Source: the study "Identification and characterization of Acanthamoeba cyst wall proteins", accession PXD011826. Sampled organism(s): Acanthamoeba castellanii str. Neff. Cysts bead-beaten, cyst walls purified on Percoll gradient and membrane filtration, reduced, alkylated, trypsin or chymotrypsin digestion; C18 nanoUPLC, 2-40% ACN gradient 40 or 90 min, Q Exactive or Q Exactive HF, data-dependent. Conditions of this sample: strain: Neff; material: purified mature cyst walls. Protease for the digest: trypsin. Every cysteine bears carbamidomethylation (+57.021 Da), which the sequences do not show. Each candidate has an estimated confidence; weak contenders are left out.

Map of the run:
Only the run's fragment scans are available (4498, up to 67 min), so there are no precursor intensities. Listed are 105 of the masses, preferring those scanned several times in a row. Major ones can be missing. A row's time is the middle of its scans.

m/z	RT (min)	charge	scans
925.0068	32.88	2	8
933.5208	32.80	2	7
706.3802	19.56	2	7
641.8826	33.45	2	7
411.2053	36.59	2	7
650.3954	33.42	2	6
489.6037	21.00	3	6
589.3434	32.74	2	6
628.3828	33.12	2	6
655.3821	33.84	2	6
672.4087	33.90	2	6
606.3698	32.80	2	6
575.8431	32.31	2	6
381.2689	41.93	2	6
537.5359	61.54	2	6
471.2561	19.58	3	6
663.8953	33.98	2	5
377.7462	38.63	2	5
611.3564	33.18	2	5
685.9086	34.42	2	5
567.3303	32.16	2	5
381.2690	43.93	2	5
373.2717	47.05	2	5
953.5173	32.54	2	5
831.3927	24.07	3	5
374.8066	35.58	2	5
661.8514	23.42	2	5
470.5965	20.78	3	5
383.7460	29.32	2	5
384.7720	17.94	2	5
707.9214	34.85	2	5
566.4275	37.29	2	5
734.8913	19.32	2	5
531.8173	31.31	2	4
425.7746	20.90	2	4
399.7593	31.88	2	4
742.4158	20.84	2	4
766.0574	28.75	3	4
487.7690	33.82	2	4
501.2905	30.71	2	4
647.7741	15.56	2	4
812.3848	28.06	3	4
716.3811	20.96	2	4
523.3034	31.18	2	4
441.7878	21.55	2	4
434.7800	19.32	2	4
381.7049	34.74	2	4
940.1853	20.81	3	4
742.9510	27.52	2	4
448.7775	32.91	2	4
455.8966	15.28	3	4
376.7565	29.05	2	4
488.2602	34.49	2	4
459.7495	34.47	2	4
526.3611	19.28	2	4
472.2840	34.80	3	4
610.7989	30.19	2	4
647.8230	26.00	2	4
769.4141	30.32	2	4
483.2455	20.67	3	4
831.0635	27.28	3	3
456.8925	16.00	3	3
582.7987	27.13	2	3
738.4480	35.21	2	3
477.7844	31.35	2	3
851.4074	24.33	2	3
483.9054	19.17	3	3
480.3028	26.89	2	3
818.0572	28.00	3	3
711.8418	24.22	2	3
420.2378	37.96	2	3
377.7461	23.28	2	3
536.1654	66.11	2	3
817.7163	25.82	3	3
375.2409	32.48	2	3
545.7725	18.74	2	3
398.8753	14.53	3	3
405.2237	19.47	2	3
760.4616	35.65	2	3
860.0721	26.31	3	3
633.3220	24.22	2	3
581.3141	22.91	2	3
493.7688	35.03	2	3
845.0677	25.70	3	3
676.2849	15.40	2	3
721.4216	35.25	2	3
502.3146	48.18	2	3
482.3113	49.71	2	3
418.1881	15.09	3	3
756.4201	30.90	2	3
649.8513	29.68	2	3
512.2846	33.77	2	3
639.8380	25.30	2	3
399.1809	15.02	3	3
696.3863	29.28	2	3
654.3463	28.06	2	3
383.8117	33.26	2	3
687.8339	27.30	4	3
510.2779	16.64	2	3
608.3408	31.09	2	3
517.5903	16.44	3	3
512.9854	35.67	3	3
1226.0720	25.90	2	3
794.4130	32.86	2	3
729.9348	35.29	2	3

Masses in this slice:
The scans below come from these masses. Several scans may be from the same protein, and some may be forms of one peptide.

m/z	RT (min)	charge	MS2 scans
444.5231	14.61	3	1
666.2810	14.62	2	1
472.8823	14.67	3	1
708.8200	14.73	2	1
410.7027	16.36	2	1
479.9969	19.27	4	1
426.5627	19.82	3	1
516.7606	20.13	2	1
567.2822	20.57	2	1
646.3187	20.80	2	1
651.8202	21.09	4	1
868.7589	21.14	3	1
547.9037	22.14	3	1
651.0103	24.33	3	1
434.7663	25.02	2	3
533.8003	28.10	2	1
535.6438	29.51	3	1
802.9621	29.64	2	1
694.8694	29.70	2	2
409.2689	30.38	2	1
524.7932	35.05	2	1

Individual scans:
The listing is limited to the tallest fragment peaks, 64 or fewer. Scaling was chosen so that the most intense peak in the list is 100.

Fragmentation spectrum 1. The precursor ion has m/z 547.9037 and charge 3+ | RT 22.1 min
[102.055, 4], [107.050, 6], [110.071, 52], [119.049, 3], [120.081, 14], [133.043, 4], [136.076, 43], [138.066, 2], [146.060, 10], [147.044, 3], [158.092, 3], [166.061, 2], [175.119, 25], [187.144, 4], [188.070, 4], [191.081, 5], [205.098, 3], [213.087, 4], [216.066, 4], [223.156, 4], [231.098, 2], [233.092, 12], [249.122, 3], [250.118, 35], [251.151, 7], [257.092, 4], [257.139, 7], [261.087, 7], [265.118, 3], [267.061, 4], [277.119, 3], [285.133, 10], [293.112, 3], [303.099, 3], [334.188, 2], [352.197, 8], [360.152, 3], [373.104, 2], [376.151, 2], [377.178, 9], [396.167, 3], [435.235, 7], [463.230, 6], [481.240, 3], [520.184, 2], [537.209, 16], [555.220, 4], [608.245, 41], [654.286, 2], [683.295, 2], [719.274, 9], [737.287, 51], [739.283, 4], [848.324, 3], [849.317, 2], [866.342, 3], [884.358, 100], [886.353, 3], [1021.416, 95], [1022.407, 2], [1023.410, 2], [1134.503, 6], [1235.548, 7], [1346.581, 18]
Assignments:
175.12: y1 +R
377.18: y3 +SD
537.21: y4 +C
608.25: y5 +A
737.29: y6 +E
884.36: y7 +F
1021.42: y8 +H
1134.50: y9 +L
1235.55: y10 +T
158.09: y1-NH3
360.15: y3-NH3
520.18: y4-NH3
719.27: y6-H2O
866.34: y7-H2O
1346.58: y11-H2O
261.09: b2-NH3
250.12: a2
213.09: int ET-H2O
223.16: int LH-CO
231.10: int ET
249.12: int FE-CO
251.15: int LH
257.14: int HF-CO
265.12: int YE-CO
277.12: int FE
285.13: int HF
293.11: int YE
334.19: int TLH-H2O
352.20: int TLH
481.24: int ETLH
102.06: immonium E
110.07: immonium H
120.08: immonium F
133.04: immonium C(cam)
136.08: immonium Y
Proposed peptides: {"NYETLHFEACSDR": "almost certain"}
Protein: Zinc finger protein (ACA1_066080, L8GXW3)

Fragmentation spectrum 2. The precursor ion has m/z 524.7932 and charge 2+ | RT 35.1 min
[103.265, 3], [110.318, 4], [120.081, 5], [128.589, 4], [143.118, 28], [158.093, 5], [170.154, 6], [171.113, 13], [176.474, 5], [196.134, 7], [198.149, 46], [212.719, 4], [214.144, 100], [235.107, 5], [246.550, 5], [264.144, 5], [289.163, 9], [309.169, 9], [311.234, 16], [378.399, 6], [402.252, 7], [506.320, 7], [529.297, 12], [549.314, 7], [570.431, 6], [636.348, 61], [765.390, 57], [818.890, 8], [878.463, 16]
Assignments:
289.16: y3 +GGR
402.25: y4 +L
549.31: y5 +F
636.35: y6 +S
765.39: y7 +E
878.46: y8 +L
171.11: b2 +GL
158.09: y1-NH3
143.12: a2
235.11: int SF
120.08: immonium F
Proposed peptides: {"GLLESFLGGR": "almost certain"}
Protein: GAR domain-containing protein (ACA1_158000, L8HCF8)

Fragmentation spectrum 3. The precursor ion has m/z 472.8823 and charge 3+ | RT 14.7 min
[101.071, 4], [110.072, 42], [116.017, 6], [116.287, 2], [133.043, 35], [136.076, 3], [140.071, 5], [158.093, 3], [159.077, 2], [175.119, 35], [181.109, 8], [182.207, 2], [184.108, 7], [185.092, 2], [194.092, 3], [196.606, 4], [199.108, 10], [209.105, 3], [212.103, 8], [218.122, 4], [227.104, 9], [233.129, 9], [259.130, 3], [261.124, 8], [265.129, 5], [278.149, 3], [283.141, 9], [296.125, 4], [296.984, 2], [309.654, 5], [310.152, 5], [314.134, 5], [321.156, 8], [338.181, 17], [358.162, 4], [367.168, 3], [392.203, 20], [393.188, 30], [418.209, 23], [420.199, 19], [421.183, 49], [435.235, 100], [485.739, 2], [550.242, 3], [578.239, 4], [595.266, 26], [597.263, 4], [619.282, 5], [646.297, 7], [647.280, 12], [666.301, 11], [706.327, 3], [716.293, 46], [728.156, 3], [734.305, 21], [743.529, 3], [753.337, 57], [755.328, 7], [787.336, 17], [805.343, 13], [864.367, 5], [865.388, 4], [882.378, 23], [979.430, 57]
Assignments:
175.12: y1 +R
338.18: y2 +Y
435.24: y3 +P
218.12: y3²⁺
595.27: y4 +C
666.30: y5 +A
753.34: y6 +S
882.38: y7 +E
979.43: y8 +P
158.09: y1-NH3
321.16: y2-NH3
418.21: y3-NH3
578.24: y4-NH3
864.37: y7-H2O
212.10: b2-H2O
283.14: b3-H2O
420.20: b4-H2O
421.18: b4-NH3
259.13: b5-H2O²⁺
646.30: b6-H2O
647.28: b6-NH3
734.31: b7-NH3
367.17: b7-H2O²⁺
805.34: b8-NH3
101.07: a1
159.08: int SA
181.11: int AH-CO
199.11: int PE-CO
209.11: int AH
227.10: int PE
233.13: int PY-CO
261.12: int PY
296.13: int PES-H2O
310.15: int TAH
314.13: int PES
110.07: immonium H
133.04: immonium C(cam)
136.08: immonium Y
Proposed peptides: {"QTAHPESACPYR": "almost certain"}
Protein: Zinc finger protein (ACA1_066080, L8GXW3)

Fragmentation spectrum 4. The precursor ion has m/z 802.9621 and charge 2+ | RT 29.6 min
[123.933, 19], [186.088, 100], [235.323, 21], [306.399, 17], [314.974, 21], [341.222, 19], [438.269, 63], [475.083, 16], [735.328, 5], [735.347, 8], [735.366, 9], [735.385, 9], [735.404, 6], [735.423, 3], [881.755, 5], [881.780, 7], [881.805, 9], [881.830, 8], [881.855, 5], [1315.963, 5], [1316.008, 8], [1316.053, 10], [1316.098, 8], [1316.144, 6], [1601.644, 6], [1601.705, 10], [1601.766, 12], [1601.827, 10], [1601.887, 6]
Assignments:
341.22: y3 +PPK
438.27: y4 +P
186.09: b2 +GQ
Proposed peptides: {"GQVIDWNLIKPPPK": "about even"}
Protein: UTP--glucose-1-phosphate uridylyltransferase (ACA1_036900, L8H358), if the peptide is right

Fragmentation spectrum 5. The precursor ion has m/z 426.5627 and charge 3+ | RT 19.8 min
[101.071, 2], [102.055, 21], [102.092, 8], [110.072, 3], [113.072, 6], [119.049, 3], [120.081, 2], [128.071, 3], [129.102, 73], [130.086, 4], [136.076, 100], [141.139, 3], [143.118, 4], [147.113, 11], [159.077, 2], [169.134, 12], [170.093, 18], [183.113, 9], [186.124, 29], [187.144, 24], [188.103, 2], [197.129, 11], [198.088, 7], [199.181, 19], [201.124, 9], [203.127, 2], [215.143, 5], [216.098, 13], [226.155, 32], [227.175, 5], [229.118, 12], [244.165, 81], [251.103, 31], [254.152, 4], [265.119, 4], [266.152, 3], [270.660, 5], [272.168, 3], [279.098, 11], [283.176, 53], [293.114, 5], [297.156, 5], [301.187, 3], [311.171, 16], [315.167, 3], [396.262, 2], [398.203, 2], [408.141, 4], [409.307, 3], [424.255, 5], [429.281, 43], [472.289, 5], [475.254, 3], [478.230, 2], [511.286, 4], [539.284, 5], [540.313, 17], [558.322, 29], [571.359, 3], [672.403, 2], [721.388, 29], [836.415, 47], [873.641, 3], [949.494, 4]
Assignments:
147.11: y1 +K
244.17: y2 +P
429.28: y4 +GK
215.14: y4²⁺
558.32: y5 +E
721.39: y6 +Y
836.42: y7 +D
949.49: y8 +I
475.25: y8²⁺
216.10: b3 +GGT
129.10: y1-H2O
130.09: y1-NH3
226.16: y2-H2O
540.31: y5-H2O
270.66: y5-H2O²⁺
198.09: b3-H2O
311.17: b4-H2O
424.26: b5-H2O
539.28: b6-H2O
188.10: a3
159.08: int GT
186.12: int GK
199.18: int LI-CO
201.12: int ID-CO
227.18: int LI
229.12: int ID
251.10: int DY-CO
265.12: int YE-CO
279.10: int DY
283.18: int GKP
293.11: int YE
297.16: int EGK-H2O
315.17: int EGK
408.14: int DYE
478.23: int YEGK
102.06: immonium E
136.08: immonium Y
Proposed peptides: {"GGTLIDYEGKPK": "almost certain"}
Protein: UTP--glucose-1-phosphate uridylyltransferase (ACA1_036900, L8H358)

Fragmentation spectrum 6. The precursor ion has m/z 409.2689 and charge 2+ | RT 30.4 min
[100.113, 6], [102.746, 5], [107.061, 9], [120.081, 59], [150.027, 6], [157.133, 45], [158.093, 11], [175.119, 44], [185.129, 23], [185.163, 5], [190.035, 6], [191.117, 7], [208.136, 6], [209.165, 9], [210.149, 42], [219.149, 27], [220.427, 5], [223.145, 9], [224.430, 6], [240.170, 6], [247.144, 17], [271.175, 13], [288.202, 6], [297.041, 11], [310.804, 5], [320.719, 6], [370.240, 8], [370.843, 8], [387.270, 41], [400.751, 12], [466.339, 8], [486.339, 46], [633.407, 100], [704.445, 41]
Assignments:
175.12: y1 +R
288.20: y2 +L
387.27: y3 +V
486.34: y4 +V
633.41: y5 +F
704.45: y6 +A
185.13: b2 +LA
158.09: y1-NH3
271.18: y2-NH3
370.24: y3-NH3
157.13: a2
400.75: precursor-NH3²⁺
219.15: int FV-CO
247.14: int FV
120.08: immonium F
Proposed peptides: {"LAFVVLR": "almost certain"}
Protein: aspartate--tRNA ligase (ACA1_062480, L8GWY1)

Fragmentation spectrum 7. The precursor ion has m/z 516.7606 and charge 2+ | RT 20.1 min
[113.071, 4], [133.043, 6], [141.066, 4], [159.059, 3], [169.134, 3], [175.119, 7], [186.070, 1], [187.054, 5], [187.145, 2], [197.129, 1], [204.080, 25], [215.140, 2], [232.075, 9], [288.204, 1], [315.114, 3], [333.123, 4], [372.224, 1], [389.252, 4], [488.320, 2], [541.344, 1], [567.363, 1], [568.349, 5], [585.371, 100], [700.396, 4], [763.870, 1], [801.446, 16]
Assignments:
175.12: y1 +R
288.20: y2 +L
389.25: y3 +T
488.32: y4 +V
585.37: y5 +P
700.40: y6 +D
801.45: y7 +T
232.08: b2 +CA
333.12: b3 +T
372.22: y3-NH3
567.36: y5-H2O
568.35: y5-NH3
315.11: b3-H2O
133.04: a1
204.08: a2
169.13: int PV-CO
187.15: int TL-CO
197.13: int PV
215.14: int TL
Proposed peptides: {"CATDPVTLR": "almost certain"}
Protein: Zinc finger protein (ACA1_066080, L8GXW3)

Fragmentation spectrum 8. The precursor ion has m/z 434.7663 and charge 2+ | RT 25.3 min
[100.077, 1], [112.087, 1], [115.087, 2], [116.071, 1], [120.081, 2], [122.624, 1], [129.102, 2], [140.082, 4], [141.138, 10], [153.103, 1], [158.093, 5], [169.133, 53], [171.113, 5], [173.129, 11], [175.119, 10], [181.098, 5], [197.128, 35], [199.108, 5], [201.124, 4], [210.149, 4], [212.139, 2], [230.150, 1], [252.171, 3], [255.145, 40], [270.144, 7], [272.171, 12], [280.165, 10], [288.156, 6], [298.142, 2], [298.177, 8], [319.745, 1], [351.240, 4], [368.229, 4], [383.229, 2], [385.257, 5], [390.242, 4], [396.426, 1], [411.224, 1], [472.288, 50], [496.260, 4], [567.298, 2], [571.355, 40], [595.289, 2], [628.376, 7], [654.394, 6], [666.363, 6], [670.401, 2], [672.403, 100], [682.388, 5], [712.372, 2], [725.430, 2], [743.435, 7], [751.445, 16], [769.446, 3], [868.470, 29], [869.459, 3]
Assignments: -
Proposed peptides: no peptide assigned

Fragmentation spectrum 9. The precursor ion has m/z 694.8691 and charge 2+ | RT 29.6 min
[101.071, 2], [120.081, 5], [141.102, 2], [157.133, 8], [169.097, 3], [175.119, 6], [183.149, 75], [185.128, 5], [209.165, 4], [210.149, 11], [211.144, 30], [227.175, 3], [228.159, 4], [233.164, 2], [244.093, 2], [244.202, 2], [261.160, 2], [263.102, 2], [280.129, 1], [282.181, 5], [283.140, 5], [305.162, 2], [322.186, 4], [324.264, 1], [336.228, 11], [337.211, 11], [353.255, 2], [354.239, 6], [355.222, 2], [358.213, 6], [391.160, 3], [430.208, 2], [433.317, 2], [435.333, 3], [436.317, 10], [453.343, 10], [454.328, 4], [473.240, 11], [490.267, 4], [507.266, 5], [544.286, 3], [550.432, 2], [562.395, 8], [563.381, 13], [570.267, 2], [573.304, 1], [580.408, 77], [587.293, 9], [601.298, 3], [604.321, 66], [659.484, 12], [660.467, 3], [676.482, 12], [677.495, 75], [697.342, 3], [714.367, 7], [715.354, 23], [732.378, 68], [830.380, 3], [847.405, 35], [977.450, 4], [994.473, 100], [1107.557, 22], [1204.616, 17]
Assignments:
175.12: y1 +R
322.19: y2 +F
507.27: y4 +GQ
604.32: y5 +P
732.38: y6 +Q
847.41: y7 +D
994.47: y8 +F
1107.56: y9 +I
1204.62: y10 +P
185.13: b2 +LA
282.18: b3 +P
305.16: y2-NH3
587.29: y5-NH3
715.35: y6-NH3
830.38: y7-NH3
977.45: y8-NH3
157.13: a2
141.10: int AP-CO
169.10: int AP
183.15: int PI-CO
211.14: int PI
233.16: int IF-CO
244.09: int DQ
261.16: int IF
263.10: int FD
283.14: int QPG
358.21: int PIF
391.16: int FDQ
430.21: int PGQF
473.24: int PIFD
601.30: int PIFDQ
101.07: immonium Q
120.08: immonium F
Proposed peptides: {"LAPIFDQPGQFR": "almost certain"}
Protein: Zinc finger protein (ACA1_066080, L8GXW3)

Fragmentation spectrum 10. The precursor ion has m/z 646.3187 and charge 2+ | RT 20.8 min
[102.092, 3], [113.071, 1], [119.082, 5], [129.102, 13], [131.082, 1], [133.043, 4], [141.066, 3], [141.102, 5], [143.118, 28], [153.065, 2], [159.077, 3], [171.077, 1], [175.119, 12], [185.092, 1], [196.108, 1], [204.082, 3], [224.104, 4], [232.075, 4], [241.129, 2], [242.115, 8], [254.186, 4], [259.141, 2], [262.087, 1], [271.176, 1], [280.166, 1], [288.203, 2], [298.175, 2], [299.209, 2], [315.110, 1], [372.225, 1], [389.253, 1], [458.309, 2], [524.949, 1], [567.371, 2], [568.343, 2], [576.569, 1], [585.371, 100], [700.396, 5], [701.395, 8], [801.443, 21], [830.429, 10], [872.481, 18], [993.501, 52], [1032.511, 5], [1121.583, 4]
Against scan 7, the neutral mass is about 259.12 Da heavier. Shared peaks include scan 7's y1, y2, y3, y5, y6 and y7.
Assignments:
175.12: y1 +R
288.20: y2 +L
389.25: y3 +T
585.37: y5 +PV
700.40: y6 +D
801.44: y7 +T
872.48: y8 +A
1032.51: y9 +C
159.08: b2 +GT
271.18: y2-NH3
372.23: y3-NH3
568.34: y5-NH3
141.07: b2-H2O
242.12: b3-H2O
131.08: a2
204.08: int CA-CO
232.08: int CA
262.09: int TC
280.17: int PVT-H2O
298.18: int PVT
133.04: immonium C(cam)
Proposed peptides: {"GTTCATDPVTLR": "almost certain"}
Protein: Zinc finger protein (ACA1_066080, L8GXW3)

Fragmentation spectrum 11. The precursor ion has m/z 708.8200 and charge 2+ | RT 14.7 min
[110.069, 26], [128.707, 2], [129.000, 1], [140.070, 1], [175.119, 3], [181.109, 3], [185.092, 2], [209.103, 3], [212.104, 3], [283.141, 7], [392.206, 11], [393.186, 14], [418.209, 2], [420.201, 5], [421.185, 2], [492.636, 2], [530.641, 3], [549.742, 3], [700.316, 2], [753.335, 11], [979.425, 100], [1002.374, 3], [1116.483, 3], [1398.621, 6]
The same neutral mass as scan 3, in a different charge state and at about the same time. Shared peaks include that scan's y1, y6 and y8.
Assignments:
175.12: y1 +R
753.34: y6
979.43: y8 +PE
1116.48: y9 +H
418.21: y3-NH3
549.74: y9-H2O²⁺
212.10: b2-H2O
283.14: b3-H2O
420.20: b4-H2O
421.19: b4-NH3
700.32: precursor-NH3²⁺
181.11: int AH-CO
209.10: int AH
110.07: immonium H
Proposed peptides: {"QTAHPESACPYR": "highly likely"}
Protein: Zinc finger protein (ACA1_066080, L8GXW3)

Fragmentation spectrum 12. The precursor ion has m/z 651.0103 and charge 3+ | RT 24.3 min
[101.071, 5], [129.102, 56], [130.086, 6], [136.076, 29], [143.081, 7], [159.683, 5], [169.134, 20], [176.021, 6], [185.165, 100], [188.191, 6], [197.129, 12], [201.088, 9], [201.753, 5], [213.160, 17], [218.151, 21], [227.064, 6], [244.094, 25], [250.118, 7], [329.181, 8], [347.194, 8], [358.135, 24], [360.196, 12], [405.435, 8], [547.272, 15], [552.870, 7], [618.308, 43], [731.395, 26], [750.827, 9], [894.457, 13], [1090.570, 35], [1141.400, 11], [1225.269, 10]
Assignments:
218.15: y2 +AK
347.19: y3 +E
547.27: y5 +AE
618.31: y6 +A
731.40: y7 +I
894.46: y8 +Y
1090.57: y10 +PV
213.16: b2 +LV
129.10: y1-H2O
130.09: y1-NH3
329.18: y3-H2O
185.17: a2
143.08: int AA
169.13: int PV-CO
197.13: int PV
201.09: int AE
244.09: int DQ
358.14: int DQN
101.07: immonium Q
136.08: immonium Y
Proposed peptides: {"LVDQNYKPVYIAAEEAK": "almost certain"}
Protein: PH domain containing protein (ACA1_176140, L8HKL1)

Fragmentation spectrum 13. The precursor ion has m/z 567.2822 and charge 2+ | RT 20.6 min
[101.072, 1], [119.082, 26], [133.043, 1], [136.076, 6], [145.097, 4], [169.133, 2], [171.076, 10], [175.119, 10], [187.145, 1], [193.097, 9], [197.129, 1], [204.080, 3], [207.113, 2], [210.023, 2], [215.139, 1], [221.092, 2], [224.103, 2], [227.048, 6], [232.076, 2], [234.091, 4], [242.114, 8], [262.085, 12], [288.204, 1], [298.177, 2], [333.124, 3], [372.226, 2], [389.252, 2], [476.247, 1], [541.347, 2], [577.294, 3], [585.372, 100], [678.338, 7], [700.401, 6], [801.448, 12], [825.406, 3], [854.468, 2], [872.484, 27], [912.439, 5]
Against scan 7, this peptide measures about 101.04 Da heavier. Recurring here: that scan's y1, y2, y3, y5, y6 and y7. Shifted by that mass: that scan's b2 to 333.12 (b3 here).
Assignments:
175.12: y1 +R
288.20: y2 +L
389.25: y3 +T
585.37: y5 +PV
700.40: y6 +D
801.45: y7 +T
872.48: y8 +A
262.09: b2 +TC
333.12: b3 +A
372.23: y3-NH3
854.47: y8-H2O
234.09: a2
169.13: int PV-CO
187.15: int TL-CO
197.13: int PV
204.08: int CA-CO
215.14: int TL
232.08: int CA
298.18: int PVT
133.04: immonium C(cam)
Proposed peptides: {"TCATDPVTLR": "almost certain"}
Protein: Zinc finger protein (ACA1_066080, L8GXW3)

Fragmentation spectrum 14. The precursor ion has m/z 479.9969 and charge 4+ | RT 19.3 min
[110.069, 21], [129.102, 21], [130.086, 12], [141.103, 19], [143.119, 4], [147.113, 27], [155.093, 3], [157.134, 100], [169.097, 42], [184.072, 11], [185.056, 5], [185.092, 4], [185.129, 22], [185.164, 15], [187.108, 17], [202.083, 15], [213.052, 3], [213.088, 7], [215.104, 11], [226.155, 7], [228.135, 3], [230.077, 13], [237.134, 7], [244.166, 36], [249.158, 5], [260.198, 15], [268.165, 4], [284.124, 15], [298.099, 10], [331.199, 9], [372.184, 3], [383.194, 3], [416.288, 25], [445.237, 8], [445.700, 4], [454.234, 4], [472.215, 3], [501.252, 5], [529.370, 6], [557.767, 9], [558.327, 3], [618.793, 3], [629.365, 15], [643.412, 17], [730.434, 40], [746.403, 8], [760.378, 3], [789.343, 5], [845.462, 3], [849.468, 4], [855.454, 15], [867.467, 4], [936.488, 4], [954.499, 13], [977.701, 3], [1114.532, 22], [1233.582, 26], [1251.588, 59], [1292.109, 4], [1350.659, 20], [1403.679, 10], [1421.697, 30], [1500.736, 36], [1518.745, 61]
Assignments:
147.11: y1 +K
244.17: y2 +P
331.20: y3 +S
445.24: y4 +N
558.33: y5 +I
629.37: y6 +A
867.47: y8 +HT
954.50: y9 +S
1114.53: y10 +C
557.77: y10²⁺
372.18: y10³⁺
1251.59: y11 +H
1350.66: y12 +V
1421.70: y13 +A
1518.75: y14 +P
185.13: b2 +AL
129.10: y1-H2O
130.09: y1-NH3
226.16: y2-H2O
849.47: y8-H2O
936.49: y9-H2O
1233.58: y11-H2O
1403.68: y13-H2O
1500.74: y14-H2O
157.13: a2
141.10: int PA-CO
169.10: int PA
184.07: int NS-H2O
185.09: int SP
187.11: int VD-CO
202.08: int NS
213.09: int DP
215.10: int VD
228.14: int IN
237.13: int VH
268.17: int PAV
284.12: int DPA
298.10: int HC
383.19: int VDPA
110.07: immonium H
Proposed peptides: {"ALVDPAVHCSHTAINSPK": "almost certain"}
Protein: Zinc finger protein (ACA1_066080, L8GXW3)

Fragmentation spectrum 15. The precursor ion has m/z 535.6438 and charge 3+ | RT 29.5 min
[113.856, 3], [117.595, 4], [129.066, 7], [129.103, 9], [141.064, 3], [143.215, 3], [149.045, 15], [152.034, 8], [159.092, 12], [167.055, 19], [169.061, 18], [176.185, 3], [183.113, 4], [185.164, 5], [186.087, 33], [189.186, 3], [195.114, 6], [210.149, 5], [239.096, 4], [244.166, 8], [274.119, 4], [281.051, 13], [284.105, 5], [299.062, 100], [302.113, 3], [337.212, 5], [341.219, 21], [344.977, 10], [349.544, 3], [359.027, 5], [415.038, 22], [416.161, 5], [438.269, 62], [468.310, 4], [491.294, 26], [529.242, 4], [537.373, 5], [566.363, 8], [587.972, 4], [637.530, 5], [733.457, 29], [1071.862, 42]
Assignments:
244.17: y2 +PK
341.22: y3 +P
438.27: y4 +P
566.36: y5 +K
186.09: b2 +GQ
129.10: y1-H2O
169.06: b2-NH3
529.24: int IDWN
159.09: immonium W
Proposed peptides: {"GQVIDWNLIKPPPK": "highly likely"}
Protein: UTP--glucose-1-phosphate uridylyltransferase (ACA1_036900, L8H358)

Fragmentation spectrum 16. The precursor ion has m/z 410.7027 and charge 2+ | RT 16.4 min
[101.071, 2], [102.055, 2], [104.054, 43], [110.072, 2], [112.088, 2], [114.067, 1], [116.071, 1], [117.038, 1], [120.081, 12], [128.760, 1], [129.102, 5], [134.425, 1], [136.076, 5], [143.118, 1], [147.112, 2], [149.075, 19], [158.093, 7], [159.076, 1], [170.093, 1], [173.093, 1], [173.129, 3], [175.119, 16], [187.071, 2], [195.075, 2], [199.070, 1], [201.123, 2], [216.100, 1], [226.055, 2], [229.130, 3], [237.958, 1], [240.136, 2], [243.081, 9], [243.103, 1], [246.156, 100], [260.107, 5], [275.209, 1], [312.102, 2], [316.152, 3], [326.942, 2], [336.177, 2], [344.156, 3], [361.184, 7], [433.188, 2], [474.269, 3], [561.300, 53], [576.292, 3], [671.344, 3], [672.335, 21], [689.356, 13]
Assignments:
175.12: y1 +R
246.16: y2 +A
361.18: y3 +D
474.27: y4 +L
561.30: y5 +S
689.36: y6 +Q
260.11: b2 +MQ
158.09: y1-NH3
229.13: y2-NH3
344.16: y3-NH3
671.34: y6-H2O
672.34: y6-NH3
336.18: y6-H2O²⁺
243.08: b2-NH3
159.08: int DA-CO
173.13: int SL-CO
187.07: int DA
201.12: int SL
216.10: int QS
316.15: int SLD
101.07: immonium Q
104.05: immonium M
112.09: immonium R-NH3
Proposed peptides: {"MQSLDAR": "almost certain"}
Protein: Zinc finger protein (ACA1_066080, L8GXW3)

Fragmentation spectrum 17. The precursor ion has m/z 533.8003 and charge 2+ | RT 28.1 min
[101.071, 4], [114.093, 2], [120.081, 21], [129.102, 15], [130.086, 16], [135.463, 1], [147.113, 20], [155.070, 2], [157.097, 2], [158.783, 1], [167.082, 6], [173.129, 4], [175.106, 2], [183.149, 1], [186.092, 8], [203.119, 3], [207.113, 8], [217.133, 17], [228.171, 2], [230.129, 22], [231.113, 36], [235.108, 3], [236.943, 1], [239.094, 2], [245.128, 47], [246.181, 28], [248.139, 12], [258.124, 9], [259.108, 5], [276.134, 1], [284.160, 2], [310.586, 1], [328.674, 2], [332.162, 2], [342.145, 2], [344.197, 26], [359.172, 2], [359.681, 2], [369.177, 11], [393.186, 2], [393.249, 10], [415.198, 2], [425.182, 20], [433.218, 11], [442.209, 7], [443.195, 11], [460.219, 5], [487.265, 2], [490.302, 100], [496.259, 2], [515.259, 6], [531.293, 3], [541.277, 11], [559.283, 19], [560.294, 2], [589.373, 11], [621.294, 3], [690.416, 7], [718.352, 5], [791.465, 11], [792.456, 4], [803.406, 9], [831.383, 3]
Assignments:
147.11: y1 +K
246.18: y2 +V
393.25: y3 +F
490.30: y4 +P
589.37: y5 +V
690.42: y6 +T
791.47: y7 +T
276.13: b2 +QF
129.10: y1-H2O
130.09: y1-NH3
228.17: y2-H2O
258.12: b2-H2O
259.11: b2-NH3
359.17: b3-H2O
460.22: b4-H2O
559.28: b5-H2O
803.41: b7-H2O
101.07: a1
248.14: a2
217.13: int PF-CO
245.13: int PF
344.20: int VPF
120.08: immonium F
Proposed peptides: {"QFTTVPFVK": "almost certain"}
Protein: UTP--glucose-1-phosphate uridylyltransferase (ACA1_036900, L8H358)

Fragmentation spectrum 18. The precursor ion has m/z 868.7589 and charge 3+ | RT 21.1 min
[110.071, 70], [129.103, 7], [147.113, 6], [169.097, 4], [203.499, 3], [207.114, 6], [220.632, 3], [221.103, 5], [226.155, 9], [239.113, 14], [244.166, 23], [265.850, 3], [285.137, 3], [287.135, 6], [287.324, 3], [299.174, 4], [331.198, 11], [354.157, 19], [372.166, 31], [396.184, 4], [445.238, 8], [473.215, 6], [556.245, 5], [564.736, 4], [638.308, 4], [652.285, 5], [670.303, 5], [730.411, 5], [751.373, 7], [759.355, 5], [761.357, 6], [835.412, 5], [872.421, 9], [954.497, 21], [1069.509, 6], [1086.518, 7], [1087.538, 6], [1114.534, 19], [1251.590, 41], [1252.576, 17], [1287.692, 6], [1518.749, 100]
Compared with scan 14, this peptide measures about 687.30 Da heavier. Recurring here: that scan's y1, y2, y3, y4, y9, y10, y11 and y14. Moved by the same mass: scan 14's b2 to 872.42 (b8 here).
Assignments:
147.11: y1 +K
244.17: y2 +P
331.20: y3 +S
445.24: y4 +N
730.41: y7 +TAI
954.50: y9 +SH
1114.53: y10 +C
1251.59: y11 +H
1518.75: y14 +PAV
372.17: b3 +SFH
473.22: b4 +T
759.36: b7 +TNA
872.42: b8 +L
1086.52: b10 +VD
129.10: y1-H2O
226.16: y2-H2O
751.37: y14-NH3²⁺
354.16: b3-H2O
556.25: b5-H2O
670.30: b6-H2O
1069.51: b10-NH3
207.11: a2
169.10: int PA
221.10: int HT-H2O
239.11: int HT
285.14: int FH
287.14: int TNA
299.17: int NAL
652.29: int PAVHCS
110.07: immonium H
Proposed peptides: {"SFHTTNALVDPAVHCSHTAINSPK": "almost certain"}
Protein: Zinc finger protein (ACA1_066080, L8GXW3)

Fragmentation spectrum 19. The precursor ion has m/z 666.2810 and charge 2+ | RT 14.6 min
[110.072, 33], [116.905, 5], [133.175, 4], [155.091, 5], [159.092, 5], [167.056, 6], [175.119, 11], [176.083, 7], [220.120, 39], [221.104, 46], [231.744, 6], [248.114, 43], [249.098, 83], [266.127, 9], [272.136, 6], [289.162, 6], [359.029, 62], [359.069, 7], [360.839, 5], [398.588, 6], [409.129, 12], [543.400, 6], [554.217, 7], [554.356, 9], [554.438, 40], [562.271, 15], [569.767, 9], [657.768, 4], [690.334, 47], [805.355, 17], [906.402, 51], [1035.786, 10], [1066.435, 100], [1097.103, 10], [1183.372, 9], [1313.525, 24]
Assignments:
175.12: y1 +R
289.16: y2 +N
562.27: y4 +SW
690.33: y5 +Q
805.36: y6 +D
906.40: y7 +T
1066.44: y8 +C
266.13: b2 +QH
272.14: y2-NH3
248.11: b2-H2O
249.10: b2-NH3
409.13: b3-NH3
657.77: precursor-NH3²⁺
110.07: immonium H
159.09: immonium W
Proposed peptides: {"QHCTDQSWNR": "almost certain"}
Protein: Zinc finger protein (ACA1_066080, L8GXW3)

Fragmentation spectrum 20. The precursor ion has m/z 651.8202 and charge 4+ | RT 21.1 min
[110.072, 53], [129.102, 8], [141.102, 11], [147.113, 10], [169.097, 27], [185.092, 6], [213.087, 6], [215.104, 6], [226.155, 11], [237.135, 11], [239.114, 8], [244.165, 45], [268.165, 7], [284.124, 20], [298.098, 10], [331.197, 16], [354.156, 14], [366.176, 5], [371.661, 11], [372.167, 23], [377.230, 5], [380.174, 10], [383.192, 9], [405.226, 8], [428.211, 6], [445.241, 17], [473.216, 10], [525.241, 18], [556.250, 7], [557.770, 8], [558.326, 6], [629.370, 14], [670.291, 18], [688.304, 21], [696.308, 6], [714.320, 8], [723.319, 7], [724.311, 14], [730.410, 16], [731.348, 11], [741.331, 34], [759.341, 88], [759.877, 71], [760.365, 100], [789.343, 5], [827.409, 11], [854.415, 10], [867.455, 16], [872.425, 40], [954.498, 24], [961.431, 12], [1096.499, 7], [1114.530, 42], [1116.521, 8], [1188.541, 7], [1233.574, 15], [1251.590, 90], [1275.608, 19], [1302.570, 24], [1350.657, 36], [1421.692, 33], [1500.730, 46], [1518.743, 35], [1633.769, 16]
The same neutral mass as scan 18, at another charge and at about the same time. Shared peaks include scan 18's y2, y3, y4, y7, y9, y10, y11 and y14.
Assignments:
147.11: y1 +K
244.17: y2 +P
331.20: y3 +S
445.24: y4 +N
558.33: y5 +I
730.41: y7 +TA
954.50: y9 +SH
1114.53: y10 +C
557.77: y10²⁺
1251.59: y11 +H
1350.66: y12 +V
1421.69: y13 +A
1518.74: y14 +P
759.88: y14²⁺
1633.77: y15 +D
372.17: b3 +SFH
473.22: b4 +T
688.30: b6 +TN
759.34: b7 +A
380.17: b7²⁺
872.43: b8 +L
129.10: y1-H2O
226.16: y2-H2O
428.21: y4-NH3
1233.57: y11-H2O
1500.73: y14-H2O
354.16: b3-H2O
556.25: b5-H2O
670.29: b6-H2O
741.33: b7-H2O
371.66: b7-NH3²⁺
854.42: b8-H2O
731.35: a7
141.10: int PA-CO
169.10: int PA
185.09: int SP
213.09: int DP
215.10: int VD
237.14: int VH
239.11: int HT
268.17: int PAV
284.12: int DPA
298.10: int HC
383.19: int VDPA
405.23: int PAVH
110.07: immonium H
Proposed peptides: {"SFHTTNALVDPAVHCSHTAINSPK": "almost certain"}
Protein: Zinc finger protein (ACA1_066080, L8GXW3)

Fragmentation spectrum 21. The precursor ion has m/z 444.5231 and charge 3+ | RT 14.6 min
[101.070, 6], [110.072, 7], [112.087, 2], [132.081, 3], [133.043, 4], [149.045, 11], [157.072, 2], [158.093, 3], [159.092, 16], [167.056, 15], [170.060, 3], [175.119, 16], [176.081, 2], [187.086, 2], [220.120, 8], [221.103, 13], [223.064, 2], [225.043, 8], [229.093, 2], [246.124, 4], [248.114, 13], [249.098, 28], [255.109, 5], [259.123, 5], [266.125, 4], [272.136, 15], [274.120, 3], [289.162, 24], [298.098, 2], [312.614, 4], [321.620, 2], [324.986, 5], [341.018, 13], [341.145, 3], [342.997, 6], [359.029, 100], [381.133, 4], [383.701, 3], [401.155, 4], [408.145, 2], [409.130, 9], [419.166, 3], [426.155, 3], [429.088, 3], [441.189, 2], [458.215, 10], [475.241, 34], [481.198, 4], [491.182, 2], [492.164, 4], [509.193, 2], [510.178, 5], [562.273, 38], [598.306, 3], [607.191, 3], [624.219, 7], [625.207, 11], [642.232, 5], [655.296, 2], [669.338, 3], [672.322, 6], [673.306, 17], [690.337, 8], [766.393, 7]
The same neutral mass as scan 19, at another charge and at about the same time. The peaks in common include scan 19's b2, y1, y2, y4 and y5.
Assignments:
175.12: y1 +R
289.16: y2 +N
475.24: y3 +W
562.27: y4 +S
690.34: y5 +Q
266.13: b2 +QH
426.16: b3 +C
642.23: b5 +TD
321.62: b5²⁺
158.09: y1-NH3
272.14: y2-NH3
458.22: y3-NH3
672.32: y5-H2O
673.31: y5-NH3
248.11: b2-H2O
249.10: b2-NH3
408.15: b3-H2O
409.13: b3-NH3
509.19: b4-H2O
510.18: b4-NH3
624.22: b5-H2O
625.21: b5-NH3
312.61: b5-H2O²⁺
101.07: a1
246.12: int SW-CO
274.12: int SW
298.10: int HC
110.07: immonium H
112.09: immonium R-NH3
133.04: immonium C(cam)
159.09: immonium W
Proposed peptides: {"QHCTDQSWNR": "almost certain"}
Protein: Zinc finger protein (ACA1_066080, L8GXW3)

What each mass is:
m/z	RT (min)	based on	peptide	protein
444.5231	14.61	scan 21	QHCTDQSWNR	Zinc finger protein (L8GXW3)
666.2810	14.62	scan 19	QHCTDQSWNR	Zinc finger protein (L8GXW3)
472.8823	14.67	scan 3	QTAHPESACPYR	Zinc finger protein (L8GXW3)
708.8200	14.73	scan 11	QTAHPESACPYR	Zinc finger protein (L8GXW3)
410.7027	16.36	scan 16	MQSLDAR	Zinc finger protein (L8GXW3)
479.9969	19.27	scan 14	ALVDPAVHCSHTAINSPK	Zinc finger protein (L8GXW3)
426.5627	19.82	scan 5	GGTLIDYEGKPK	UTP--glucose-1-phosphate uridylyltransferase (L8H358)
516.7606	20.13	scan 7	CATDPVTLR	Zinc finger protein (L8GXW3)
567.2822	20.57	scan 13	TCATDPVTLR	Zinc finger protein (L8GXW3)
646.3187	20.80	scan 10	GTTCATDPVTLR	Zinc finger protein (L8GXW3)
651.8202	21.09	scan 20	SFHTTNALVDPAVHCSHTAINSPK	Zinc finger protein (L8GXW3)
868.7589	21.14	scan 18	SFHTTNALVDPAVHCSHTAINSPK	Zinc finger protein (L8GXW3)
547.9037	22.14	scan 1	NYETLHFEACSDR	Zinc finger protein (L8GXW3)
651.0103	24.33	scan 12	LVDQNYKPVYIAAEEAK	PH domain containing protein (L8HKL1)
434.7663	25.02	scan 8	no label	-
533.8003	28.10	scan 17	QFTTVPFVK	UTP--glucose-1-phosphate uridylyltransferase (L8H358)
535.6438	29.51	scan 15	GQVIDWNLIKPPPK	UTP--glucose-1-phosphate uridylyltransferase (L8H358)
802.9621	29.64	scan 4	GQVIDWNLIKPPPK (uncertain)	UTP--glucose-1-phosphate uridylyltransferase (L8H358), if the peptide is right
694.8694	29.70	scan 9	LAPIFDQPGQFR	Zinc finger protein (L8GXW3)
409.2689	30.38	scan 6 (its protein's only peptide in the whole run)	LAFVVLR	aspartate--tRNA ligase (L8GWY1) (rests on one peptide)
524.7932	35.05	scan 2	GLLESFLGGR	GAR domain-containing protein (L8HCF8)

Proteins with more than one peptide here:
- Scans 1, 3, 7, 9, 10, 11, 13, 14, 16, 18, 19, 20 and 21: 10 peptides of Zinc finger protein (ACA1_066080, L8GXW3). These scans cover residues 19-30, 131-142, 150-162, 214-232, 242-265 and 393-402 of its 485 residues.
- Scans 5, 15 and 17: 3 peptides of UTP--glucose-1-phosphate uridylyltransferase (ACA1_036900, L8H358). These scans cover residues 83-96, 297-308 and 428-436 of its 513 residues. Scan 4 may belong here too.